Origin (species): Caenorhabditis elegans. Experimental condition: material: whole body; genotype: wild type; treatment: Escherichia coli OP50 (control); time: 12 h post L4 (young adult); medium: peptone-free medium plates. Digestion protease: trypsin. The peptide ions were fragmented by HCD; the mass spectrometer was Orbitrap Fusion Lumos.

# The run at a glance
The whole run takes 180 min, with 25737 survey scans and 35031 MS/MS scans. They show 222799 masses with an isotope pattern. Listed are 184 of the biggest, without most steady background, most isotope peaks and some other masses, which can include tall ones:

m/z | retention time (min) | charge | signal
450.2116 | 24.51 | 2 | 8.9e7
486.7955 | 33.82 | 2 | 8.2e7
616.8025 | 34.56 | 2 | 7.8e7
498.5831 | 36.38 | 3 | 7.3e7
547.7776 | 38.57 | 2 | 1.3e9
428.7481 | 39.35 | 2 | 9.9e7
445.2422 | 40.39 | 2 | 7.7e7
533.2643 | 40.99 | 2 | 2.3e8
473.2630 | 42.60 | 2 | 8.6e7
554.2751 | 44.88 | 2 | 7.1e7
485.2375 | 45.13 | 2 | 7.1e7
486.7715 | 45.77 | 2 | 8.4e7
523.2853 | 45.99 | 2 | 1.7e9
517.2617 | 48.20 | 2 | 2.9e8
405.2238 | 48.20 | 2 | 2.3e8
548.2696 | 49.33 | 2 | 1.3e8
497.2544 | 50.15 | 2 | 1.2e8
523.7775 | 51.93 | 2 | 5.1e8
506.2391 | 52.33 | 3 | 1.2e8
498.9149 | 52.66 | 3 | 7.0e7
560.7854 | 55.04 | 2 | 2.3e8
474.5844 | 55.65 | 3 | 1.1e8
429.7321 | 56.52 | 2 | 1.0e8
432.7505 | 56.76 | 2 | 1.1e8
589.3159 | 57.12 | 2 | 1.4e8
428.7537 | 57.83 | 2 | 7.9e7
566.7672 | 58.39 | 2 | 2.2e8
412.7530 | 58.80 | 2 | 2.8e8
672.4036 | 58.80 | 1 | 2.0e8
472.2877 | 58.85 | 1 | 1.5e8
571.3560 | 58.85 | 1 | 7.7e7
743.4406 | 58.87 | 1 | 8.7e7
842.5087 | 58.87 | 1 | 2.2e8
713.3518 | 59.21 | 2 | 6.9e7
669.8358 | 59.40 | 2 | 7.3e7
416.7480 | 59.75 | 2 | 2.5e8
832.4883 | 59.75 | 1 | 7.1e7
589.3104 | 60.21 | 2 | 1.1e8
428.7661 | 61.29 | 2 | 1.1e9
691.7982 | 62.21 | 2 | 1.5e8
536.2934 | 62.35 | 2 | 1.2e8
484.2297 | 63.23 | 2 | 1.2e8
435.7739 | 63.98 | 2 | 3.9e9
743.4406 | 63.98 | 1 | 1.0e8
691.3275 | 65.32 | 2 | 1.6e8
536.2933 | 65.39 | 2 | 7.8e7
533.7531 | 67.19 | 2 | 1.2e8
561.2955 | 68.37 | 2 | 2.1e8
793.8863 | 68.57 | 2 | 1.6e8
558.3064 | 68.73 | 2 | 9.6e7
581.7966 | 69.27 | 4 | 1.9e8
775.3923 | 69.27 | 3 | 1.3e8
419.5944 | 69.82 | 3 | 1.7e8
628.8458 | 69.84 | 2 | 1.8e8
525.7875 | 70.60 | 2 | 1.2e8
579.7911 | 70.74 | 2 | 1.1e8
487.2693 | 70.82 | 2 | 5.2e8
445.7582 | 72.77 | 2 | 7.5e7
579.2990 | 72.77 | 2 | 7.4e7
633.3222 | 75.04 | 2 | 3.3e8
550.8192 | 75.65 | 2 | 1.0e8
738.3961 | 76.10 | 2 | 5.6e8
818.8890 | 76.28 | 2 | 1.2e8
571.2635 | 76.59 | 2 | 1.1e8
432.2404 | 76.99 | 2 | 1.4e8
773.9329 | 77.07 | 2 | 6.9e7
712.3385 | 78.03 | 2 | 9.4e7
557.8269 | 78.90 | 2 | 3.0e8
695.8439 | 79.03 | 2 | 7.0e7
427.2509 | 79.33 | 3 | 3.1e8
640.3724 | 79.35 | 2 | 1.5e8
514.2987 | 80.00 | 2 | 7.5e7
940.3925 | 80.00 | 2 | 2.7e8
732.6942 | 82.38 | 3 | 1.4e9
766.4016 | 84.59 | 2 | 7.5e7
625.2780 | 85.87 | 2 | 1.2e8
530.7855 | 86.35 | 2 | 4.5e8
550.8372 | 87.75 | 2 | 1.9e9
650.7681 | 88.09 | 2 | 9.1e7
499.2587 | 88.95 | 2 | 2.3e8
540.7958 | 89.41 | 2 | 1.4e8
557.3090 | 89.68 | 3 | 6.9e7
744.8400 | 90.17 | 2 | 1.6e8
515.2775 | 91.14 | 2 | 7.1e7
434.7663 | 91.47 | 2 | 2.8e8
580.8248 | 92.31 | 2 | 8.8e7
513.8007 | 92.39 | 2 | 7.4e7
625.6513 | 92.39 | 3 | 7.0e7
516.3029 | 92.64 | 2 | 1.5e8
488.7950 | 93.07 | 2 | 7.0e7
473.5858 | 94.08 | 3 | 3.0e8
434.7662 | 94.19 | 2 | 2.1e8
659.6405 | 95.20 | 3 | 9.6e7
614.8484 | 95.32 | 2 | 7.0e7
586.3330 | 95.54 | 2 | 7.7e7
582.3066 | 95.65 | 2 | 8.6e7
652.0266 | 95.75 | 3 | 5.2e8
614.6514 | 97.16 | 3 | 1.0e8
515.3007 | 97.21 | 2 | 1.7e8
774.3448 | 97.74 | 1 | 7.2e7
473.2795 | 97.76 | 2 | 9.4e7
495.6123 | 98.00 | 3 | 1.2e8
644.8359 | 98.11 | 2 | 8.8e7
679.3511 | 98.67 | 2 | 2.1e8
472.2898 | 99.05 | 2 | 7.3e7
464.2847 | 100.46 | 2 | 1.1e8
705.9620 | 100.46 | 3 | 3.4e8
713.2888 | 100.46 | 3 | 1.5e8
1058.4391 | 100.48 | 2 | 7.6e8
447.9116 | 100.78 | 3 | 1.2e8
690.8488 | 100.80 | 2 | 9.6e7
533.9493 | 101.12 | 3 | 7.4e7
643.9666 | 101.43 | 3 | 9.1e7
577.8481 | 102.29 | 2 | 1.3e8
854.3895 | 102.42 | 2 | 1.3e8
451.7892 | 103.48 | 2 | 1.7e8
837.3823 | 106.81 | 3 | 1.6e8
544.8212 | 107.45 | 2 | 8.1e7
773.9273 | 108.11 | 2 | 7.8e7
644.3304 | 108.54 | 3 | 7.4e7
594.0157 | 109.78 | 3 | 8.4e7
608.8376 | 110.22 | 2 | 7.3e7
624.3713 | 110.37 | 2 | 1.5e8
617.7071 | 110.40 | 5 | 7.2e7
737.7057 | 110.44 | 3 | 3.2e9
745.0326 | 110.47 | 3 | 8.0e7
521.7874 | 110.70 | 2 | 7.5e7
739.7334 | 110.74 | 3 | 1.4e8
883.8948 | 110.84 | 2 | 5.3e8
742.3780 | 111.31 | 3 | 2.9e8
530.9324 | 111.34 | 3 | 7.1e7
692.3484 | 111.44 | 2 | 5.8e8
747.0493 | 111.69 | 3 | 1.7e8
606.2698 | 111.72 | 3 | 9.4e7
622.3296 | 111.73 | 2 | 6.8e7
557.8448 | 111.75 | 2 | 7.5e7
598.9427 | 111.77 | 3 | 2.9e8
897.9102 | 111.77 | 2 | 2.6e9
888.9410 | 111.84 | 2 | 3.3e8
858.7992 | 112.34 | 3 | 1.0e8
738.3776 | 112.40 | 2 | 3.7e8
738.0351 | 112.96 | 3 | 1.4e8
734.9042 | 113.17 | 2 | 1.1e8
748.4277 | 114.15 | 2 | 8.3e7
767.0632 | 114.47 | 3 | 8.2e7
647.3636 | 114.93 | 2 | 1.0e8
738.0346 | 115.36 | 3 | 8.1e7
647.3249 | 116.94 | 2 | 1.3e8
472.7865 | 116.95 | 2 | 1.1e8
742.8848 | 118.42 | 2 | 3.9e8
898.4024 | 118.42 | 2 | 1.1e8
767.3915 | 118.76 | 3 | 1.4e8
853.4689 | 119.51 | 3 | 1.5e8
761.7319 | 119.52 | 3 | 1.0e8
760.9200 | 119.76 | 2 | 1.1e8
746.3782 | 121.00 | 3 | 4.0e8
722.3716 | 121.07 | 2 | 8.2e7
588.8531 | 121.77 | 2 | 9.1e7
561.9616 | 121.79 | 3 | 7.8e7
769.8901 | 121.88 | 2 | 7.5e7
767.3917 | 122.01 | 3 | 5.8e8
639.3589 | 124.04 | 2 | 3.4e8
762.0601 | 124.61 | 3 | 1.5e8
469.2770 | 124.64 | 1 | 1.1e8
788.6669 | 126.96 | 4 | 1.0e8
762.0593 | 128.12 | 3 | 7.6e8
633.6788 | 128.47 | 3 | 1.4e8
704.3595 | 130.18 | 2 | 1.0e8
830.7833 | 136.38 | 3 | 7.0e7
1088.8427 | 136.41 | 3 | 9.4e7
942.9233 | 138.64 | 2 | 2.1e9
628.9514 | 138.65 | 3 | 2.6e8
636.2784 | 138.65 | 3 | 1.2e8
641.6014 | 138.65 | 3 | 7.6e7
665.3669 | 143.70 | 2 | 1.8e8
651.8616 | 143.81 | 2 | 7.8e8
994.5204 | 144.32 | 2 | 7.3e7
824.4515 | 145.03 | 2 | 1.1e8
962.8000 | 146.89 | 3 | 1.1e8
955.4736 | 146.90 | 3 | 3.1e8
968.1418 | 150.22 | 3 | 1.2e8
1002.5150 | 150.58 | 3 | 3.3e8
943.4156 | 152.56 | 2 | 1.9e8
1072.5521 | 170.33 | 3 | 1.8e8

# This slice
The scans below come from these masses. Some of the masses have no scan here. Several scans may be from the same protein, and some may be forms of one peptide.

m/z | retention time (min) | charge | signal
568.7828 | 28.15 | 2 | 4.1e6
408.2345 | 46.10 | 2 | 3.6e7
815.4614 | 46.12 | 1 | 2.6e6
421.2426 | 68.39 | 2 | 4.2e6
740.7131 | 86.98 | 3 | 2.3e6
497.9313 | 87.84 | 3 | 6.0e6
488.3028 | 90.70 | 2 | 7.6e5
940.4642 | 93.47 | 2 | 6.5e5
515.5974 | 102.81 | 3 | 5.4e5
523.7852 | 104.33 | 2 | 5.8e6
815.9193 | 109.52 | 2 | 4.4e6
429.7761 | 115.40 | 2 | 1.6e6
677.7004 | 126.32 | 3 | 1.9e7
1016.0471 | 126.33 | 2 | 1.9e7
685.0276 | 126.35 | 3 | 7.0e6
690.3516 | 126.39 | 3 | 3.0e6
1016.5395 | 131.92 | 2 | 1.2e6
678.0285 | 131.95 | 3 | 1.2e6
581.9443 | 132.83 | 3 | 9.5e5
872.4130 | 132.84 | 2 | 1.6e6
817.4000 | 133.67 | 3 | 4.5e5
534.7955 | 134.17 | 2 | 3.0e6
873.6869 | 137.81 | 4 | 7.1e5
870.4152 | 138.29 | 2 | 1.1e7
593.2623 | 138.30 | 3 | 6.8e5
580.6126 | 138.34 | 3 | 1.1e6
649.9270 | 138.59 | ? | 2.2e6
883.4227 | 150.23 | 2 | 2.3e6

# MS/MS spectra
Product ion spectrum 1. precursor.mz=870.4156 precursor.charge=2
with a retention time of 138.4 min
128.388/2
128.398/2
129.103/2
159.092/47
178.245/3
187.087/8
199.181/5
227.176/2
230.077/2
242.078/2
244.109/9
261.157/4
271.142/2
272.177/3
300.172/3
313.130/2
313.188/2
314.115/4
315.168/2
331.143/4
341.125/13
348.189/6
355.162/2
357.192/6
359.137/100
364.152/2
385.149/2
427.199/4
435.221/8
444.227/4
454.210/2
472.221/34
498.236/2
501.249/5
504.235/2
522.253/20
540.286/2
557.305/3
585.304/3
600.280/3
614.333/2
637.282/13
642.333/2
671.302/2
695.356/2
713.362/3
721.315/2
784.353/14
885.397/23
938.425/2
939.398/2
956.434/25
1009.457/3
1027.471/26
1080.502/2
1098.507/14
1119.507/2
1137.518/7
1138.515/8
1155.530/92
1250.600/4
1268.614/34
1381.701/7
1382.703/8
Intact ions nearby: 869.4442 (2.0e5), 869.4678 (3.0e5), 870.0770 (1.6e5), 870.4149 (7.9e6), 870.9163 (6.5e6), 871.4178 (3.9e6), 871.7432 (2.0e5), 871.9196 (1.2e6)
Assignments: y2 +NK (261.157); y3 +S (348.189); y4 +S (435.221); y5 +S (522.253); y6 +D (637.282); y7 +F (784.353); y8 +T (885.397); y9 +A (956.434); y10 +A (1027.471); y11 +A (1098.507); y12 +G (1155.530); y13 +I (1268.614); y14 +L (1381.701); b3 +DGW (359.137); b4 +L (472.221); b5 +I (585.304); b6 +G (642.333); b7 +A (713.362); y1-18 (129.103); y9-18 (938.425); y10-18 (1009.457); y11-18 (1080.502); y12-18 (1137.518); y12-17 (1138.515); y13-18 (1250.600); b3-18 (341.125); b4-18 (454.210); b7-18 (695.356); a3 (331.143); a4 (444.227); a6 (614.333); internal LI-28 (199.181); internal LI (227.176); internal GW (244.109); internal GAAA (271.142); internal WL-28 (272.177); internal WL (300.172); internal IGAA (313.188); internal AAAT (315.168); internal GWL (357.192); internal TFD (364.152); W immonium (159.092); y14 M+1 (1382.703)
Rank 1: DGWLIGAAATFDSSSNK (confidence 0.99)

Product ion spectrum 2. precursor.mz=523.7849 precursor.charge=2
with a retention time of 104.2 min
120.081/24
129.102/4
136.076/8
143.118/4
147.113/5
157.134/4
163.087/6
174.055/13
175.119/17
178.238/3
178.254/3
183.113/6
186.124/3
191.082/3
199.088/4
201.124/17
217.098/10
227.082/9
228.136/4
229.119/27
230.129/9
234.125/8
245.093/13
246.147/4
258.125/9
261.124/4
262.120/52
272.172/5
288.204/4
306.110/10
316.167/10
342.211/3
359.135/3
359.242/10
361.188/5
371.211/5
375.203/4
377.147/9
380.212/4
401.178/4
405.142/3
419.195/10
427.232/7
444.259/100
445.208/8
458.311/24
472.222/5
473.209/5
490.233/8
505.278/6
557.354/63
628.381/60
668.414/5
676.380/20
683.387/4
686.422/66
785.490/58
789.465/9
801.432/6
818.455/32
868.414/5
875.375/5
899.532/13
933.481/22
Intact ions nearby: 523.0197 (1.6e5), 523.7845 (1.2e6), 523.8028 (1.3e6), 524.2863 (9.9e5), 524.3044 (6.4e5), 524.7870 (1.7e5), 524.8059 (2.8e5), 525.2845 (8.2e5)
Assignments: y1 +R (175.119); y4 +PTA (444.259); y6 +AL (628.381); y7 +W[+3.9949] (818.455); y8 +D (933.481); b2 +LD (229.119); b3 +W[+3.9949] (419.195); b4 +A (490.233); y4-17 (427.232); y7-17 (801.432); b4-18 (472.222); a2 (201.124); internal W[+3.9949]AL (375.203); internal DW[+3.9949]A (377.147)
Rank 1: LDW[+3.9949]ALPTAR (confidence 0.90)

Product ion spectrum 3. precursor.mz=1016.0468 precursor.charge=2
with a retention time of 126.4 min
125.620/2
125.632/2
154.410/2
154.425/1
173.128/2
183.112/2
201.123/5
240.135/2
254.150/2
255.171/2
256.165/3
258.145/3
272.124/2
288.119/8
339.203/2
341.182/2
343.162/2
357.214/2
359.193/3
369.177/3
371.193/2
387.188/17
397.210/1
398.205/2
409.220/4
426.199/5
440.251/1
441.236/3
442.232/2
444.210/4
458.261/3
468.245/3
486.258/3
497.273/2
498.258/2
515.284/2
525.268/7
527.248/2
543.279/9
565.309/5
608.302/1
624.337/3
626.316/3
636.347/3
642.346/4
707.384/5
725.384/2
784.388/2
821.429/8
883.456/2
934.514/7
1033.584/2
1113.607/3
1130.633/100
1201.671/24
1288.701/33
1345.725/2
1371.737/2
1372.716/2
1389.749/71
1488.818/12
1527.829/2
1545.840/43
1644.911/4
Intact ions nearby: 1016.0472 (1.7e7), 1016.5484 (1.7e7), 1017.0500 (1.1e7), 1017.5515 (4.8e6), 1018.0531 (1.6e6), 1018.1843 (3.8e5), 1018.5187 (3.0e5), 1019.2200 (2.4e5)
Assignments: y3 +FSR (409.220); y5 +GV (565.309); y6 +A (636.347); y7 +A (707.384); y8 +N (821.429); y9 +I (934.514); y10 +V (1033.584); y11 +P (1130.633); y12 +A (1201.671); y13 +S (1288.701); y14 +T (1389.749); y15 +V (1488.818); y16 +G (1545.840); y17 +V (1644.911); b2 +VT (201.123); b4 +AD (387.188); b5 +V (486.258); b6 +G (543.279); b7 +V (642.346); y11-17 (1113.607); y14-18 (1371.737); y14-17 (1372.716); y16-18 (1527.829); b2-18 (183.112); b3-18 (254.150); b4-18 (369.177); b5-18 (468.245); b6-18 (525.268); b7-18 (624.337); b8-18 (725.384); b10-18 (883.456); a2 (173.128); a4 (359.193); a5 (458.261); a6 (515.284); internal GVT-18 (240.135); internal VGV (256.165); internal GVT (258.145); internal DVG (272.124); internal TAD (288.119); internal ADVG (343.162); internal VGVT (357.214); internal DVGV (371.193)
Rank 1: VTADVGVTSAPVINAAGVFSR (confidence 0.99)

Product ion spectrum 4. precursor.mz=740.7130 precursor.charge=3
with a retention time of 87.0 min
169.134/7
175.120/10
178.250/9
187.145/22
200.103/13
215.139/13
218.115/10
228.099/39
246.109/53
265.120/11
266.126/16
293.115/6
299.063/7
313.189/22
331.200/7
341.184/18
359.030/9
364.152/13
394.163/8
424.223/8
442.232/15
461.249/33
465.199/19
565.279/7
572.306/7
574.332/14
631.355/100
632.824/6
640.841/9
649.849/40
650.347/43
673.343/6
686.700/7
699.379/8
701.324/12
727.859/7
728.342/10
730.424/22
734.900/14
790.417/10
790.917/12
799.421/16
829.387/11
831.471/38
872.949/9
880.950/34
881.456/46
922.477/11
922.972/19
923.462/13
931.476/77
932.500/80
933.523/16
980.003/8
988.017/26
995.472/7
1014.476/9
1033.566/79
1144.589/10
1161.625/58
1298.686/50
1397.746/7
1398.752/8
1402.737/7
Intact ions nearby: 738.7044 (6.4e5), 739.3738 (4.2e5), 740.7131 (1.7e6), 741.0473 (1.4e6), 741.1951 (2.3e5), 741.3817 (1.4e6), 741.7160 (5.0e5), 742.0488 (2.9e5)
Assignments: y1 +R (175.120); y4 +GQT (461.249); y5 +L (574.332); y6 +G (631.355); y7 +V (730.424); y8 +T (831.471); y10 +TT (1033.566); y11 +Q (1161.625); y12 +H (1298.686); y12^2 (649.849); y13 +V (1397.746); y13^2 (699.379); y14^2 +A (734.900); y15^2 +E (799.421); y16^2 +Y (880.950); y17^2 +T (931.476); y18^2 +L (988.017); b3 +SGT (246.109); y11-18^2 (572.306); y12-18^2 (640.841); y15-18^2 (790.417); y17-18^2 (922.477); y17-17^2 (922.972); b3-18 (228.099); b4-18 (341.184); b5-18 (442.232); a3 (218.115); internal TL-28 (187.145); internal TL (215.139); internal TY (265.120); internal HQ (266.126); internal YE (293.115); internal YEA (364.152); internal TYE (394.163); internal TYEA (465.199); y12^2 M+1 (650.347); y15-18^2 M+1 (790.917); y16^2 M+1 (881.456); y13 M+1 (1398.752)
Rank 1: SGTLTYEAVHQTTTVGLGQTR (confidence 0.99)

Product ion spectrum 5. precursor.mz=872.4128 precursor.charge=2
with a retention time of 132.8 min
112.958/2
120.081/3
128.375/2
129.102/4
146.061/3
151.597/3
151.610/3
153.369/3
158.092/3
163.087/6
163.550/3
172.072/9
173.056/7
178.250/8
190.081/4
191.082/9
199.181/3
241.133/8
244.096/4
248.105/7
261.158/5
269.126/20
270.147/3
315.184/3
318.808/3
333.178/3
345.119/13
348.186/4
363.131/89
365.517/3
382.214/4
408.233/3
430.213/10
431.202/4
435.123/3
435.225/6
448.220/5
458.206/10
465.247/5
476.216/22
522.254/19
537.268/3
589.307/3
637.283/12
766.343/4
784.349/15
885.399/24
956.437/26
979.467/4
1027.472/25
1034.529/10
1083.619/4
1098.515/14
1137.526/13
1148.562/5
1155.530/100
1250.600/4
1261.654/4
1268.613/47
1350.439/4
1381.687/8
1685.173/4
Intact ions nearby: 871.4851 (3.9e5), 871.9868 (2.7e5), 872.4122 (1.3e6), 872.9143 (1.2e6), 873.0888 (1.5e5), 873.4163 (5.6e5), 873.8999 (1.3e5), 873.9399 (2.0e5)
Relative to scan 1, this peptide measures about 3.99 Da heavier. The peaks in common include that scan's y7, y8, y9, y10, y11, y12, y13 and y14. Moved by the same mass: scan 1's b3 to 363.131, b4 to 476.216, b5 to 589.307.
Assignments: y2 +NK (261.158); y3 +S (348.186); y4 +S (435.225); y5 +S (522.254); y6 +D (637.283); y7 +F (784.349); y8 +T (885.399); y9 +A (956.437); y10 +A (1027.472); y11 +A (1098.515); y12 +G (1155.530); y13 +I (1268.613); y14 +L (1381.687); b2 +DG (173.056); b3 +W[+3.9949] (363.131); b4 +L (476.216); b5 +I (589.307); y1-18 (129.102); y7-18 (766.343); y12-18 (1137.526); y13-18 (1250.600); b3-18 (345.119); b4-18 (458.206); a4 (448.220); internal GW[+3.9949] (248.105); F immonium (120.081)
Rank 1: DGW[+3.9949]LIGAAATFDSSSNK (confidence 0.90)

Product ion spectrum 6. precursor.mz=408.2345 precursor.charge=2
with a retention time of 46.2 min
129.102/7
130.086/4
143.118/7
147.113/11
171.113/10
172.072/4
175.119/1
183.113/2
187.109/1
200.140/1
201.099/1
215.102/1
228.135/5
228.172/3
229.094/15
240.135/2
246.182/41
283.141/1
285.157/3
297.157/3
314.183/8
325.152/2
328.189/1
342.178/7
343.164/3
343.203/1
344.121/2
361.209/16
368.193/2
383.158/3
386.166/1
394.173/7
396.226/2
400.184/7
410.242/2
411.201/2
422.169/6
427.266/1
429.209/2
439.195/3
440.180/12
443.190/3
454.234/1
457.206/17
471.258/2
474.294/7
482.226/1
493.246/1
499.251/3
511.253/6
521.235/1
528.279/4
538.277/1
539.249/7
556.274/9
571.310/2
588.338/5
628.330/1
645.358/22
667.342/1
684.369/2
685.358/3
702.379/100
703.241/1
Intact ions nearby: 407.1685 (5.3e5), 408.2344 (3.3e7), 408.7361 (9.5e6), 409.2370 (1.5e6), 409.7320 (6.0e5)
Assignments: y1 +K (147.113); y2 +V (246.182); y3 +D (361.209); y4 +L (474.294); y5 +N (588.338); y6 +G (645.358); y7 +G (702.379); b2 +LG (171.113); b3 +G (228.135); b4 +N (342.178); y1-18 (129.102); y1-17 (130.086); y2-18 (228.172); y5-17 (571.310); y6-17 (628.330); y7-18 (684.369); y7-17 (685.358); b4-17 (325.152); a2 (143.118); a3 (200.140); a4 (314.183); internal GN (172.072); internal DV-28 (187.109); internal DV (215.102); internal GGN (229.094); internal GNL (285.157); internal LDV (328.189); internal NLD (343.164); internal GNLD (400.184)
Rank 1: LGGNLDVK (confidence 0.99)

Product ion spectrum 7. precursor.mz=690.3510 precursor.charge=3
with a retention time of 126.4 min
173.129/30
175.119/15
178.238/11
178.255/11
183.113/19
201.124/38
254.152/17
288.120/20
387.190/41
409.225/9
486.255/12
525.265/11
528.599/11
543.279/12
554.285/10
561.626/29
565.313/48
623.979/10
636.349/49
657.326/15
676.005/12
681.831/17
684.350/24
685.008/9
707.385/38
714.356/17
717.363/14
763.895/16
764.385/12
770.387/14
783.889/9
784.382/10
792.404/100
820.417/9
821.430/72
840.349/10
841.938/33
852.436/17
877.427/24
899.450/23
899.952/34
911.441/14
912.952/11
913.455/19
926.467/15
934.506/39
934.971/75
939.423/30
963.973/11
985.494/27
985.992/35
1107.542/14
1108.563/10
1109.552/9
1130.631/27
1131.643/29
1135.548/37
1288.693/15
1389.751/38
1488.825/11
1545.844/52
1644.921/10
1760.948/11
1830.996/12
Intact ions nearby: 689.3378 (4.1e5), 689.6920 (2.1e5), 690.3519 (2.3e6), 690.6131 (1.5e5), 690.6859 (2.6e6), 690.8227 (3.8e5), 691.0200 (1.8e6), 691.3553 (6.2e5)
Assignments: none made
Rank 1: unknown

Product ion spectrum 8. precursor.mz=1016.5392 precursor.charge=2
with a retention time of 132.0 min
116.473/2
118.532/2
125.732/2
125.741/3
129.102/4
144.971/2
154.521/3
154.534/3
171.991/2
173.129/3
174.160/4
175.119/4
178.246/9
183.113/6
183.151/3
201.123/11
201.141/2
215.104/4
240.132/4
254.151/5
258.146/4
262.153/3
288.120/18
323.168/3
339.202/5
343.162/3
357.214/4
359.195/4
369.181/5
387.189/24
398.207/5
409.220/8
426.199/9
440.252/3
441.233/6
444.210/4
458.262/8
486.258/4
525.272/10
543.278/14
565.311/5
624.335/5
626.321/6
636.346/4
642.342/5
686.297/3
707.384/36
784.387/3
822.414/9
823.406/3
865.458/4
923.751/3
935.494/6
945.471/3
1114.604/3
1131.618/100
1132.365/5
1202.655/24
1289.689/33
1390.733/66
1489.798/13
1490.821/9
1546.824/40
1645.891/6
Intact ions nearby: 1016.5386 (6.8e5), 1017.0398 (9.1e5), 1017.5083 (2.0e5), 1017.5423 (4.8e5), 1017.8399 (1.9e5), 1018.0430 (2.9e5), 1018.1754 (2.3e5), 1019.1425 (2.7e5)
Compared with scan 3, this peptide measures about 0.98 Da heavier. Recurring here: scan 3's b4, b5, b6, b7, y3, y5, y6 and y7. Shifted by that mass: that scan's y8 to 822.414, y9 to 935.494, y11 to 1131.618, y12 to 1202.655, y13 to 1289.689.
Assignments: y1 +R (175.119); y2 +S (262.153); y3 +F (409.220); y5 +GV (565.311); y6 +A (636.346); y7 +A (707.384); y8 +N[+0.9840] (822.414); y9 +I (935.494); y11 +PV (1131.618); y12 +A (1202.655); y13 +S (1289.689); y14 +T (1390.733); y15 +V (1489.798); y16 +G (1546.824); y17 +V (1645.891); b2 +VT (201.123); b4 +AD (387.189); b5 +V (486.258); b6 +G (543.278); b7 +V (642.342); b2-18 (183.113); b3-18 (254.151); b4-18 (369.181); b6-18 (525.272); b7-18 (624.335); a2 (173.129); a4 (359.195); a5 (458.262); internal DV (215.104); internal GVT-18 (240.132); internal GVT (258.146); internal TAD (288.120); internal ADVG (343.162); internal VGVT (357.214)
Rank 1: VTADVGVTSAPVIN[+0.9840]AAGVFSR (confidence 0.99)

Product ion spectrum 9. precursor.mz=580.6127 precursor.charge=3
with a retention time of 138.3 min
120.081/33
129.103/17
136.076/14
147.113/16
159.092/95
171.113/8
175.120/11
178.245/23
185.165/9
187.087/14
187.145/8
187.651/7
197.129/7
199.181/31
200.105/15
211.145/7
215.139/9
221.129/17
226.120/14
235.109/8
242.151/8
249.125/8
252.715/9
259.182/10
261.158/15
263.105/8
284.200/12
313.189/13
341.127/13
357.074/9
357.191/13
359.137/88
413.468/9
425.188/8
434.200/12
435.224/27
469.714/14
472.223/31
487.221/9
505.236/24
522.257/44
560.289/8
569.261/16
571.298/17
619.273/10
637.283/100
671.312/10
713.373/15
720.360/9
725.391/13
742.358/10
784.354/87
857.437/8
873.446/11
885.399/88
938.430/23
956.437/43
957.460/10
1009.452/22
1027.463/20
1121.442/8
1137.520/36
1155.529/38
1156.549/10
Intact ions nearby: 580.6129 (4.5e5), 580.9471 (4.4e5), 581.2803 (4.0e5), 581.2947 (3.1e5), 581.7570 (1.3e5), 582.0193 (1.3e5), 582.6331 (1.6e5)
Same neutral mass as scan 1, in a different charge state and at about the same time. Recurring here: scan 1's y4, y5, y6, y7, y8, y9, y10 and y12.
Assignments: y1 +K (147.113); y2 +N (261.158); y4 +SS (435.224); y5 +S (522.257); y6 +D (637.283); y7 +F (784.354); y8 +T (885.399); y9 +A (956.437); y10 +A (1027.463); y12 +GA (1155.529); b3 +DGW (359.137); b4 +L (472.223); b7 +IGA (713.373); y1-18 (129.103); y6-18 (619.273); y8-18^2 (434.200); y9-18 (938.430); y9-18^2 (469.714); y10-18 (1009.452); y10-18^2 (505.236); y12-18 (1137.520); y12-18^2 (569.261); b3-18 (341.127); internal IG (171.113); internal GAA (200.105); internal TF-28 (221.129); internal FD-28 (235.109); internal IGA (242.151); internal TF (249.125); internal FD (263.105); internal LIG (284.200); internal IGAA (313.189); F immonium (120.081); W immonium (159.092)
Rank 1: DGWLIGAAATFDSSSNK (confidence 0.99)

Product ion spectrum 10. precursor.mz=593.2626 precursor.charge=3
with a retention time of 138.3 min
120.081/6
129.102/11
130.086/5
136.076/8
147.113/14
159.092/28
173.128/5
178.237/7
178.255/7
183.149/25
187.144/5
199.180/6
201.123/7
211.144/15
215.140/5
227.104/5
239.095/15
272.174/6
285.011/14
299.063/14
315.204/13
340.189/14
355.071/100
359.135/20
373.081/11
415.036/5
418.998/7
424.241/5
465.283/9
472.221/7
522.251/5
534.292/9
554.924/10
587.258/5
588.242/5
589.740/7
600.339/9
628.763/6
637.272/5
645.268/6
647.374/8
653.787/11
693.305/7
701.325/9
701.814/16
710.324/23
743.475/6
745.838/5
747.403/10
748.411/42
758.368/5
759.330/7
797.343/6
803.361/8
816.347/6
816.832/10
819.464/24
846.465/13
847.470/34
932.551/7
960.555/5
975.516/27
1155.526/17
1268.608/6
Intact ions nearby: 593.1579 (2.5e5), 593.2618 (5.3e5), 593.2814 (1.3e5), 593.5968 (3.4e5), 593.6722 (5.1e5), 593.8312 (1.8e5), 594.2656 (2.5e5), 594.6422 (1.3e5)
Assignments: none made
Rank 1: no peptide assigned

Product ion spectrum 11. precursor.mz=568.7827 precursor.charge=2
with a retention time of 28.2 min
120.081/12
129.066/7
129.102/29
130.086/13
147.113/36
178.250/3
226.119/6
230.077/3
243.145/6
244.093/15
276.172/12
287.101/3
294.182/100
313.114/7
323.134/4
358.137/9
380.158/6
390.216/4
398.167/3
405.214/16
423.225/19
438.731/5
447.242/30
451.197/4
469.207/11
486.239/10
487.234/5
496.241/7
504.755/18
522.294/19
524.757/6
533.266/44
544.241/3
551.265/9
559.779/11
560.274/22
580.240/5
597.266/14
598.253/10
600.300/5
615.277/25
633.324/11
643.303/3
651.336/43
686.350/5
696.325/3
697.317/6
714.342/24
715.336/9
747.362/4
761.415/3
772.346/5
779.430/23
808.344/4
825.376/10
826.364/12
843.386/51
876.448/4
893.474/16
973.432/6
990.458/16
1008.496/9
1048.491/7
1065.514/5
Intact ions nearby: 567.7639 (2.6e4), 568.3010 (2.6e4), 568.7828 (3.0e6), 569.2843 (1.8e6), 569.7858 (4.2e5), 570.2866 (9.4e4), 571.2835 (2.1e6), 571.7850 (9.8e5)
Assignments: y1 +K (147.113); y2 +F (294.182); y3 +E (423.225); y4 +V (522.294); y5 +E (651.336); y6 +K (779.430); y6^2 (390.216); y7 +N (893.474); y7^2 (447.242); y8 +D (1008.496); y8^2 (504.755); y9 +G (1065.514); y9^2 (533.266); b2 +AG (129.066); b3 +D (244.093); b4 +N (358.137); b6 +KE (615.277); b7 +V (714.342); b8 +E (843.386); b9 +F (990.458); y1-18 (129.102); y1-17 (130.086); y2-18 (276.172); y3-18 (405.214); y5-18 (633.324); y6-18 (761.415); y7-17 (876.448); y7-17^2 (438.731); y8-17^2 (496.241); y9-17 (1048.491); y9-17^2 (524.757); b5-17 (469.207); b6-18 (597.266); b6-17 (598.253); b7-17 (697.317); b8-18 (825.376); b8-17 (826.364); b9-17 (973.432); a7 (686.350); precursor-18^2 (559.779); precursor-17^2 (560.274); internal DN (230.077); internal NK (243.145); internal GDN (287.101); F immonium (120.081)
Rank 1: AGDNKEVEFK (confidence 0.99)

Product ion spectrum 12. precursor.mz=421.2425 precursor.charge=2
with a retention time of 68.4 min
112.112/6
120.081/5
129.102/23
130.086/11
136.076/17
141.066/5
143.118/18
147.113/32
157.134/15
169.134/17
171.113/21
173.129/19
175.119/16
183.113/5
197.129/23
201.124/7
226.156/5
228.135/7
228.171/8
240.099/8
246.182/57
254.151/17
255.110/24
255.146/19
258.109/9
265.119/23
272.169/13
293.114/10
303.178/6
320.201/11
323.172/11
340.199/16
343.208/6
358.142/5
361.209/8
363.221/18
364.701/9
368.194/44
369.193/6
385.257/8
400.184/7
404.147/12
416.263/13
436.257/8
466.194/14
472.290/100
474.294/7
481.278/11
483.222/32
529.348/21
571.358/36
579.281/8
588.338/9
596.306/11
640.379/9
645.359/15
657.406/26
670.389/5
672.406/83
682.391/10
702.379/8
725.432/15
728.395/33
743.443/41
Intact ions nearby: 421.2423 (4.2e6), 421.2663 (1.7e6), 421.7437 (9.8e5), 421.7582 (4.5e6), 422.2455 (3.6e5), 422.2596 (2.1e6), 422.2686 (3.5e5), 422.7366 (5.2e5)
Against scan 6, this peptide measures about 26.02 Da heavier. Recurring here: that scan's y1, y2, y3, y4, y5, y6 and y7. Moved by the same mass: scan 6's b2 to 197.129, b3 to 254.151, b4 to 368.194.
Assignments: y1 +K (147.113); y2 +V (246.182); y3 +D (361.209); y4 +L (474.294); y5 +N (588.338); y6 +G (645.359); y7 +G (702.379); b2 +[+26.0157]-LG (197.129); b3 +G (254.151); b4 +N (368.194); b5 +L (481.278); b6 +D (596.306); y1-18 (129.102); y1-17 (130.086); y2-18 (228.171); b6-17 (579.281); a1 (112.112); a2 (169.134); a3 (226.156); a4 (340.199); internal GNLD (400.184)
Rank 1: [+26.0157]-LGGNLDVK (confidence 0.85)

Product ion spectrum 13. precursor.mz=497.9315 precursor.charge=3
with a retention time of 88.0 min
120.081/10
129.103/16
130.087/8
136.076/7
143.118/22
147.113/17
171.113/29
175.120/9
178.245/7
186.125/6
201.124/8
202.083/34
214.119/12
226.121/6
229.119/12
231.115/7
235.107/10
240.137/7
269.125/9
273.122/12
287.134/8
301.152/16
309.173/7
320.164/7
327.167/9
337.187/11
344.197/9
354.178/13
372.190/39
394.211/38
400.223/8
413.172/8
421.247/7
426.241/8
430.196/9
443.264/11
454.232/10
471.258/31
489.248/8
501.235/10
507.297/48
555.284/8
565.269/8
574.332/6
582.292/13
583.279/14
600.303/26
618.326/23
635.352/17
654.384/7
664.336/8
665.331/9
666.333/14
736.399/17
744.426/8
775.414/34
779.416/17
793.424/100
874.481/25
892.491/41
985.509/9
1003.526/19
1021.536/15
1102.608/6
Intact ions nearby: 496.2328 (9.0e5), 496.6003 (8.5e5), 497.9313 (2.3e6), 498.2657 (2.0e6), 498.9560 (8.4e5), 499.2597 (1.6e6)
Assignments: y1 +K (147.113); y2 +W[+3.9949] (337.187); y3 +G (394.211); y4 +L (507.297); y5 +Q (635.352); y6 +T (736.399); y7 +G (793.424); y8 +V (892.491); y9 +E (1021.536); b2 +VA (171.113); b4 +SN (372.190); b5 +V (471.258); b6 +E (600.303); b10 (985.509); y1-18 (129.103); y1-17 (130.087); y2-17 (320.164); y5-17 (618.326); y7-18 (775.414); y8-18 (874.481); y9-18 (1003.526); y10-18 (1102.608); b3-18 (240.137); b4-18 (354.178); b5-17 (454.232); b6-18 (582.292); b6-17 (583.279); a2 (143.118); a4 (344.197); a5 (443.264); internal NV-28 (186.125); internal VE-28 (201.124); internal SN (202.083); internal NV (214.119); internal VE (229.119); internal GTQ-18 (269.125); internal ASN (273.122); internal GTQ (287.134); internal SNV (301.152); internal GTQL (400.223); internal SNVE (430.196); internal QLGW[+3.9949] (489.248)
Rank 1: VASNVEVGTQLGW[+3.9949]K (confidence 0.90)

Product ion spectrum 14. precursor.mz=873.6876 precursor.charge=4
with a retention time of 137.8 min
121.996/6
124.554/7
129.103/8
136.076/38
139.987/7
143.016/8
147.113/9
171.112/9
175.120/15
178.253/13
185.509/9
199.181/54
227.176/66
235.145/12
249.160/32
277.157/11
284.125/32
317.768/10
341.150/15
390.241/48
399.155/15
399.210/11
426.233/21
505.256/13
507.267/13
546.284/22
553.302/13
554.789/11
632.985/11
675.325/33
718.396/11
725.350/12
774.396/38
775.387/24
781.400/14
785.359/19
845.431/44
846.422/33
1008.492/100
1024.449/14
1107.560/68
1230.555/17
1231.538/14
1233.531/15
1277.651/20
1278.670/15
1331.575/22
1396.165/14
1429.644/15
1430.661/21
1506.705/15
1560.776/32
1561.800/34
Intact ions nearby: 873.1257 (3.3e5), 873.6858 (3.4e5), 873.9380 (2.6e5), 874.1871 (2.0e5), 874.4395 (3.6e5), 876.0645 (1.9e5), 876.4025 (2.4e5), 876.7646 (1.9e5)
Assignments: y1 +R (175.120); y3 +SH (399.210); y4 +F (546.284); y5 +E (675.325); y6 +V (774.396); y7 +A (845.431); y8 +Y (1008.492); y9 +V (1107.560); y11 +GI (1277.651); y14 +GPE (1560.776); b2 +LL (227.176); b3 +Y (390.241); a2 (199.181); internal LG (171.112); internal LY-28 (249.160); internal LY (277.157); internal GPE (284.125); internal GPEG (341.150); Y immonium (136.076)
Rank 1: LLYLGAASGTTVSHC[+57.0215]SDVVGPEGIVYAVEFSHR (confidence 0.90)

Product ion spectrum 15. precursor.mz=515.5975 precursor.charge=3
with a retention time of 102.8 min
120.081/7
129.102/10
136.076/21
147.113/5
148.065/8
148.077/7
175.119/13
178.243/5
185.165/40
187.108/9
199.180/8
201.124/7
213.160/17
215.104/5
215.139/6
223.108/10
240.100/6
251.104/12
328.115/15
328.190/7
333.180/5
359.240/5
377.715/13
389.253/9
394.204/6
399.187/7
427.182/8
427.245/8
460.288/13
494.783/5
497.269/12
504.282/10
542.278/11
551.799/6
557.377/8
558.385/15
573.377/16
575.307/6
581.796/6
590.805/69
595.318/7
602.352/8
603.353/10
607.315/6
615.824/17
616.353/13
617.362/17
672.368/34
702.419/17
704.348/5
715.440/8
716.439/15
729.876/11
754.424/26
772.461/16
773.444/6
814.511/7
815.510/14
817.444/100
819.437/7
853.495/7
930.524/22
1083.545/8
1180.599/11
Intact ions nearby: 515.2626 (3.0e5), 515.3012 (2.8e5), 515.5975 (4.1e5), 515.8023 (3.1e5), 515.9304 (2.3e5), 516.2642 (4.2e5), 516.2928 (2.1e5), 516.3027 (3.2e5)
Assignments: none made
Rank 1: no confident match
Several fragments fit a peptide of similar m/z: YSIPDDVHLDTIR (3+, m/z 515.26): y1 (175.119); b2 (251.104); y3 (389.253); y5 (617.362); y6 (754.424); y9 (1083.545); y10 (1180.599)

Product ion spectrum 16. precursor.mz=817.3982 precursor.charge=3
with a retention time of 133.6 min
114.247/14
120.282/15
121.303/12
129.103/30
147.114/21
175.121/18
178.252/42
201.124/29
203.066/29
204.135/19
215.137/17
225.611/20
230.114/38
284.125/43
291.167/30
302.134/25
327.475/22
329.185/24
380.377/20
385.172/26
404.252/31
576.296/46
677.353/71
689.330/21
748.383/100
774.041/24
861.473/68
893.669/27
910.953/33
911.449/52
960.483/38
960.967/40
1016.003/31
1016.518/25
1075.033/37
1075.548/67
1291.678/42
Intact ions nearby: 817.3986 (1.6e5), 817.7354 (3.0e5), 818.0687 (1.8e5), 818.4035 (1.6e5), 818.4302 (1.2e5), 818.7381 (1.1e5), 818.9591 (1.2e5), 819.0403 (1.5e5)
Assignments: y1 +K (147.114); y2 +G (204.135); y3 +S (291.167); y4 +L (404.252); y6 +GD (576.296); y7 +T (677.353); y8 +A (748.383); y9 +L (861.473); y13 (1291.678); y17^2 (910.953); y18^2 +V (960.483); y20^2 +TQ (1075.033); b2 +DS (203.066); b3 +V (302.134); y1-18 (129.103); y19-17^2 (1016.003); b3-18 (284.125); b4-18 (385.172); internal VT (201.124); internal TQ (230.114); internal VTQ (329.185); y17^2 M+1 (911.449)
Rank 1: DSVTQVMFNHSETLLATGDLSGK (confidence 0.99)

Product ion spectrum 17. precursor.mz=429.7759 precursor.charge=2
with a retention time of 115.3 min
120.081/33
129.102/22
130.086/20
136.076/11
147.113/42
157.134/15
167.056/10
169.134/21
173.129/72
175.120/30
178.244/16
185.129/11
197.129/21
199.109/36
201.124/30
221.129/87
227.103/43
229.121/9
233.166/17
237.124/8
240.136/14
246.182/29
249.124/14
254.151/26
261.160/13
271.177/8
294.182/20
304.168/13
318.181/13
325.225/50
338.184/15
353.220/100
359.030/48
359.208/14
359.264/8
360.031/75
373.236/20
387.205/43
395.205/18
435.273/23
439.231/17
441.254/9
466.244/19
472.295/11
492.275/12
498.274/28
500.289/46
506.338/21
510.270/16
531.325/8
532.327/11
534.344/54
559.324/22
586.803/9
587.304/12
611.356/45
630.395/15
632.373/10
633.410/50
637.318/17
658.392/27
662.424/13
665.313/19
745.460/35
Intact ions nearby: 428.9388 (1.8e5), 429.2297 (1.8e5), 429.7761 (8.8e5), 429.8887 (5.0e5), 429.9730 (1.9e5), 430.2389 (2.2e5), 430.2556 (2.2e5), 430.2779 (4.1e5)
Assignments: none made
Rank 1: not identified

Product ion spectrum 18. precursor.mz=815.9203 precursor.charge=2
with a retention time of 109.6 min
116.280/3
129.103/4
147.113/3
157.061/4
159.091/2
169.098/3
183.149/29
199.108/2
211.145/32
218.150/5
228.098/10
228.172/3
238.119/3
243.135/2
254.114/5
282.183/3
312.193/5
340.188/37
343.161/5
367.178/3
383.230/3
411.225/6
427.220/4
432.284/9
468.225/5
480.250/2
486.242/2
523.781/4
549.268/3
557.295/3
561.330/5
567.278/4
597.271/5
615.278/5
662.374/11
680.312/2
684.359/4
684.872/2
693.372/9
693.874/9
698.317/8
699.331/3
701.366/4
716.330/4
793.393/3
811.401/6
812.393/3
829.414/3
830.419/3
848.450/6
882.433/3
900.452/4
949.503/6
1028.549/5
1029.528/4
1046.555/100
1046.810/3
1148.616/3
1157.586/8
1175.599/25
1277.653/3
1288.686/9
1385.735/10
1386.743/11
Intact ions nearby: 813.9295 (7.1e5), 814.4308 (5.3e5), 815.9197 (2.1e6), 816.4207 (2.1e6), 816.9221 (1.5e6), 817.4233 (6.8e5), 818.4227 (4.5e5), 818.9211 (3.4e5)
Assignments: y1 +K (147.113); y2 +A (218.150); y4 +TL (432.284); y5 +E (561.330); y6 +T (662.374); y7 +W (848.450); y8 +T (949.503); y9 +P (1046.555); y9^2 (523.781); y10 +E (1175.599); y11 +L (1288.686); y12 +P (1385.735); y12^2 (693.372); b4 (343.161); y1-18 (129.103); y9-18 (1028.549); y9-17 (1029.528); y10-18 (1157.586); b2-18 (157.061); b3-18 (228.098); b6-18 (567.278); internal AP (169.098); internal PL-28 (183.149); internal PT (199.108); internal PL (211.145); internal LE (243.135); internal APL (282.183); internal PLE (340.188); internal APLE (411.225); internal PTWTE (615.278); internal PTWTET (716.330); W immonium (159.091); y12^2 M+1 (693.874); y12 M+1 (1386.743)
Rank 1: SSAPLEPTWTETLAK (confidence 0.99)

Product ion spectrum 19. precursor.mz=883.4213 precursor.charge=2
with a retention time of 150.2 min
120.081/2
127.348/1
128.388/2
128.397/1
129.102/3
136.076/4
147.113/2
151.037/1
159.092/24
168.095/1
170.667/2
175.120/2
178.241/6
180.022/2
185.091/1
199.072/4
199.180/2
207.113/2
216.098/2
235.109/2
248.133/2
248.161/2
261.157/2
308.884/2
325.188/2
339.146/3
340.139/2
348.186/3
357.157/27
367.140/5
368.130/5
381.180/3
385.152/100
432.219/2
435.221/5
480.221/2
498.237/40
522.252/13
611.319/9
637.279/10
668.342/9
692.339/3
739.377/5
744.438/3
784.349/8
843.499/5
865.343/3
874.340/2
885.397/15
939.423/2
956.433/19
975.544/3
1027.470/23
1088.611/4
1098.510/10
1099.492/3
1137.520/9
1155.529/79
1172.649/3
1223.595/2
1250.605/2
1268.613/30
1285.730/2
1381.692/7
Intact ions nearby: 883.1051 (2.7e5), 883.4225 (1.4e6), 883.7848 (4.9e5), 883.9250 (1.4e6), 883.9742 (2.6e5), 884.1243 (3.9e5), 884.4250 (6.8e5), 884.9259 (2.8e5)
Against scan 1, this peptide measures about 26.01 Da heavier. Recurring here: that scan's y7, y8, y9, y10, y11, y12, y13 and y14. Moved by the same mass: that scan's b3 to 385.152, b4 to 498.237, b5 to 611.319, b6 to 668.342, b7 to 739.377.
Assignments: y1 +K (147.113); y2 +N (261.157); y3 +S (348.186); y4 +S (435.221); y5 +S (522.252); y6 +D (637.279); y7 +F (784.349); y8 +T (885.397); y9 +A (956.433); y10 +A (1027.470); y11 +A (1098.510); y12 +G (1155.529); y13 +I (1268.613); y14 +L (1381.692); b2 +[+26.0157]-DG (199.072); b3 +W (385.152); b4 +L (498.237); b5 +I (611.319); b6 +G (668.342); b7 +A (739.377); y1-18 (129.102); y12-18 (1137.520); y13-18 (1250.605); b3-18 (367.140); b4-18 (480.221); a3 (357.157); F immonium (120.081); W immonium (159.092)
Rank 1: [+26.0157]-DGWLIGAAATFDSSSNK (confidence 0.85)

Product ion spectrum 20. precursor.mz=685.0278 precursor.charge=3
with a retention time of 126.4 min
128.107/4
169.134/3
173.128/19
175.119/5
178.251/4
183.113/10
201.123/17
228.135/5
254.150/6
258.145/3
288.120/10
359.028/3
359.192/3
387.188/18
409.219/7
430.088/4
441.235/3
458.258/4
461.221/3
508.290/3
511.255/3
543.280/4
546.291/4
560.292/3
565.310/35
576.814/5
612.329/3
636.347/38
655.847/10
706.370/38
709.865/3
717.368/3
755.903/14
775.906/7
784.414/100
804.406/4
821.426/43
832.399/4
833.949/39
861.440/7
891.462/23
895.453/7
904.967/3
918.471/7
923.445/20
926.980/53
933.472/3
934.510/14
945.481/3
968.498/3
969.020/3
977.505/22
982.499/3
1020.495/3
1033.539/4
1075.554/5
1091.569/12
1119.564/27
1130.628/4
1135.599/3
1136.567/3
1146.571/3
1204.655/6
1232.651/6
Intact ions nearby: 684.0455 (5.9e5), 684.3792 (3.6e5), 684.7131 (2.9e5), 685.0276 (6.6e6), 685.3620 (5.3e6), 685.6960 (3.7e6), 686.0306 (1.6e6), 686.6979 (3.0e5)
Assignments: none made
Rank 1: not identified

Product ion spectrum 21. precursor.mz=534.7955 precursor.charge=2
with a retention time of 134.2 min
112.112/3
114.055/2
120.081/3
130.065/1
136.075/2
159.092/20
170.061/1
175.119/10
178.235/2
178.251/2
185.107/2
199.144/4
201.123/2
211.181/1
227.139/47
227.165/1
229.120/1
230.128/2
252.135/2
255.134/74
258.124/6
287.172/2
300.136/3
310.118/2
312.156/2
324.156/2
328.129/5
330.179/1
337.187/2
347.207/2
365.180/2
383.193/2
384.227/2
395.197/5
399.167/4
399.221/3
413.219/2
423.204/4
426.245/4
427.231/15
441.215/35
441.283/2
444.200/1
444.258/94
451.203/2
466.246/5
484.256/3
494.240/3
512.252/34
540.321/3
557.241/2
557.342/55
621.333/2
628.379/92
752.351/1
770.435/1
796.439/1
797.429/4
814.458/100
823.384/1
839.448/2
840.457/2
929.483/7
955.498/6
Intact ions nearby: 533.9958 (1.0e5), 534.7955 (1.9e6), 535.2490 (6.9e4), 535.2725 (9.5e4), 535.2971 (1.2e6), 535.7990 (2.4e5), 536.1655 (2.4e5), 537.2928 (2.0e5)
Relative to scan 2, this peptide measures about 22.02 Da heavier. Shared peaks include that scan's y1, y4 and y6. Moved by the same mass: scan 2's b3 to 441.215, b4 to 512.252.
Assignments: y1 +R (175.119); y3 +TA (347.207); y4 +P (444.258); y5 +L (557.342); y6 +A (628.379); y7 +W (814.458); y8 +D (929.483); b2 +[+26.0157]-LD (255.134); b3 +W (441.215); b4 +A (512.252); y3-17 (330.179); y4-18 (426.245); y4-17 (427.231); y5-17 (540.321); y7-17 (797.429); y7-17^2 (399.221); b3-18 (423.204); b4-18 (494.240); a1 (112.112); a2 (227.139); a3 (413.219); a4 (484.256); internal WA-28 (230.128); internal WA (258.124); W immonium (159.092)
Rank 1: [+26.0157]-LDWALPTAR (confidence 0.85)

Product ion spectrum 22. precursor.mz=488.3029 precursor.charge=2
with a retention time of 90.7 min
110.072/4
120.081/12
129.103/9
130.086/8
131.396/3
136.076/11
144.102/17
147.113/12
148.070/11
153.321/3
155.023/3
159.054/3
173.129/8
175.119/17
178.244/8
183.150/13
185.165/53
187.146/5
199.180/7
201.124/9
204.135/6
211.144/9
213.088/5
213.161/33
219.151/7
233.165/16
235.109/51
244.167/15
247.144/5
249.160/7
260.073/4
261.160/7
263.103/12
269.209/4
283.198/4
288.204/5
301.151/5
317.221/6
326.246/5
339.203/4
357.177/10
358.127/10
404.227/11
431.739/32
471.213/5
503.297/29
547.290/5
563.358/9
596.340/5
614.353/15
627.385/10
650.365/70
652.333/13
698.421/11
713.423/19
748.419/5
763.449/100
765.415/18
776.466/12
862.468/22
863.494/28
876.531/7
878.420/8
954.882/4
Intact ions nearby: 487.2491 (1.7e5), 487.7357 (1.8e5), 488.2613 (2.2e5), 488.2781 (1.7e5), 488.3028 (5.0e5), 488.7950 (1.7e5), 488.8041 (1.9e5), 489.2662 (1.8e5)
Assignments: y1 +R (175.119); y3 +TQ (404.227); y4 +V (503.297); y5 +F (650.365); y6 +I (763.449); y7 +I (876.531); b2 +VI (213.161); b3 +I (326.246); a2 (185.165); F immonium (120.081)
Rank 1: VIIFVTQR (confidence 0.99)

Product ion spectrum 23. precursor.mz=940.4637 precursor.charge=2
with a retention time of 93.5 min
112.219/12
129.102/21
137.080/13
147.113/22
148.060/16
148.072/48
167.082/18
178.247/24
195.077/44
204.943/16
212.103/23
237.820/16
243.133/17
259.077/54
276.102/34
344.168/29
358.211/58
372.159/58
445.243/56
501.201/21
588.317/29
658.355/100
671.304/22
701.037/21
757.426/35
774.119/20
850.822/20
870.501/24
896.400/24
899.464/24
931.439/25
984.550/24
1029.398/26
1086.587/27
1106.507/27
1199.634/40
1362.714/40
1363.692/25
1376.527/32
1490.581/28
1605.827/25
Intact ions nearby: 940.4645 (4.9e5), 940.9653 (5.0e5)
Assignments: y1 +K (147.113); y3 +PN (358.211); y4 +S (445.243); y7 +GGV (658.355); y8 +V (757.426); y9 +L (870.501); y10 +N (984.550); y12 +NT (1199.634); y13 +Y (1362.714); b2 +QM[+15.9949] (276.102); y1-18 (129.102); b2-64 (212.103); b2-17 (259.077); b3-17 (372.159); b4-17 (501.201); internal LE (243.133)
Rank 1: QM[+15.9949]LEYNTNLVGGVSPNK (confidence 0.99)

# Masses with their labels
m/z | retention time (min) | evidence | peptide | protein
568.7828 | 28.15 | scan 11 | AGDNKEVEFK | vdac-1
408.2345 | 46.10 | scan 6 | LGGNLDVK | vdac-1
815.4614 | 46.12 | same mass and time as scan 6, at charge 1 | LGGNLDVK | vdac-1
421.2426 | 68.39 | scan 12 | [+26.0157]-LGGNLDVK | vdac-1
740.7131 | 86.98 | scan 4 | SGTLTYEAVHQTTTVGLGQTR | sucl-2
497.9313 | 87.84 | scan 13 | VASNVEVGTQLGW[+3.9949]K | vdac-1
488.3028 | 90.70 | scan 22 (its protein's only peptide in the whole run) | VIIFVTQR | drh-3 (rests on one peptide)
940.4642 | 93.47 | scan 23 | QM[+15.9949]LEYNTNLVGGVSPNK | sucl-2
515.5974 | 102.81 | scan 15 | unknown | -
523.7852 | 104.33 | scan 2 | LDW[+3.9949]ALPTAR | vdac-1
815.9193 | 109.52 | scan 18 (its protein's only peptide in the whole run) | SSAPLEPTWTETLAK | Rab5-interacting protein (O16254) (rests on one peptide)
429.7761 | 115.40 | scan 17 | unknown | -
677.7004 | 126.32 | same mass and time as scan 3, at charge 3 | VTADVGVTSAPVINAAGVFSR | vdac-1
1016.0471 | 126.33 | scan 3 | VTADVGVTSAPVINAAGVFSR | vdac-1
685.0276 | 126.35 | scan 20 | unknown | -
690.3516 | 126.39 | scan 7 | unknown | -
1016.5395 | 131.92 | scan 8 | VTADVGVTSAPVIN[+0.9840]AAGVFSR | vdac-1
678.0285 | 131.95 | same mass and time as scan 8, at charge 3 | VTADVGVTSAPVIN[+0.9840]AAGVFSR | vdac-1
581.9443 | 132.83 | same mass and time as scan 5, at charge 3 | DGW[+3.9949]LIGAAATFDSSSNK | vdac-1
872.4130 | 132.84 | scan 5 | DGW[+3.9949]LIGAAATFDSSSNK | vdac-1
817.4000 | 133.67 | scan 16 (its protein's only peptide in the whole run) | DSVTQVMFNHSETLLATGDLSGK | WD_REPEATS_REGION domain-containing protein (E0R7L2) (rests on one peptide)
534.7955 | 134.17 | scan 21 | [+26.0157]-LDWALPTAR | vdac-1
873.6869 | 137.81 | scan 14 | LLYLGAASGTTVSHC[+57.0215]SDVVGPEGIVYAVEFSHR | fib-1
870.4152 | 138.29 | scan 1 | DGWLIGAAATFDSSSNK | vdac-1
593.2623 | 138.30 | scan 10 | unknown | -
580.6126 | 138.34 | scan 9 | DGWLIGAAATFDSSSNK | vdac-1
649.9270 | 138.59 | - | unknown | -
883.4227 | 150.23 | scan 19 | [+26.0157]-DGWLIGAAATFDSSSNK | vdac-1

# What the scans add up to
- Scans 1, 2, 3, 5, 6, 8, 9, 11, 12, 13, 19 and 21: 6 peptides of Probable voltage-dependent anion-selective channel (vdac-1, Q21752). These scans cover residues 34-43, 55-62, 117-163 and 198-211 of its 283 residues.
- Scans 4 and 23: 2 peptides of Succinate--CoA ligase [ADP/GDP-forming] subunit alpha, mitochondrial (sucl-2, O02642). These scans cover residues 53-69 and 181-201 of its 321 residues.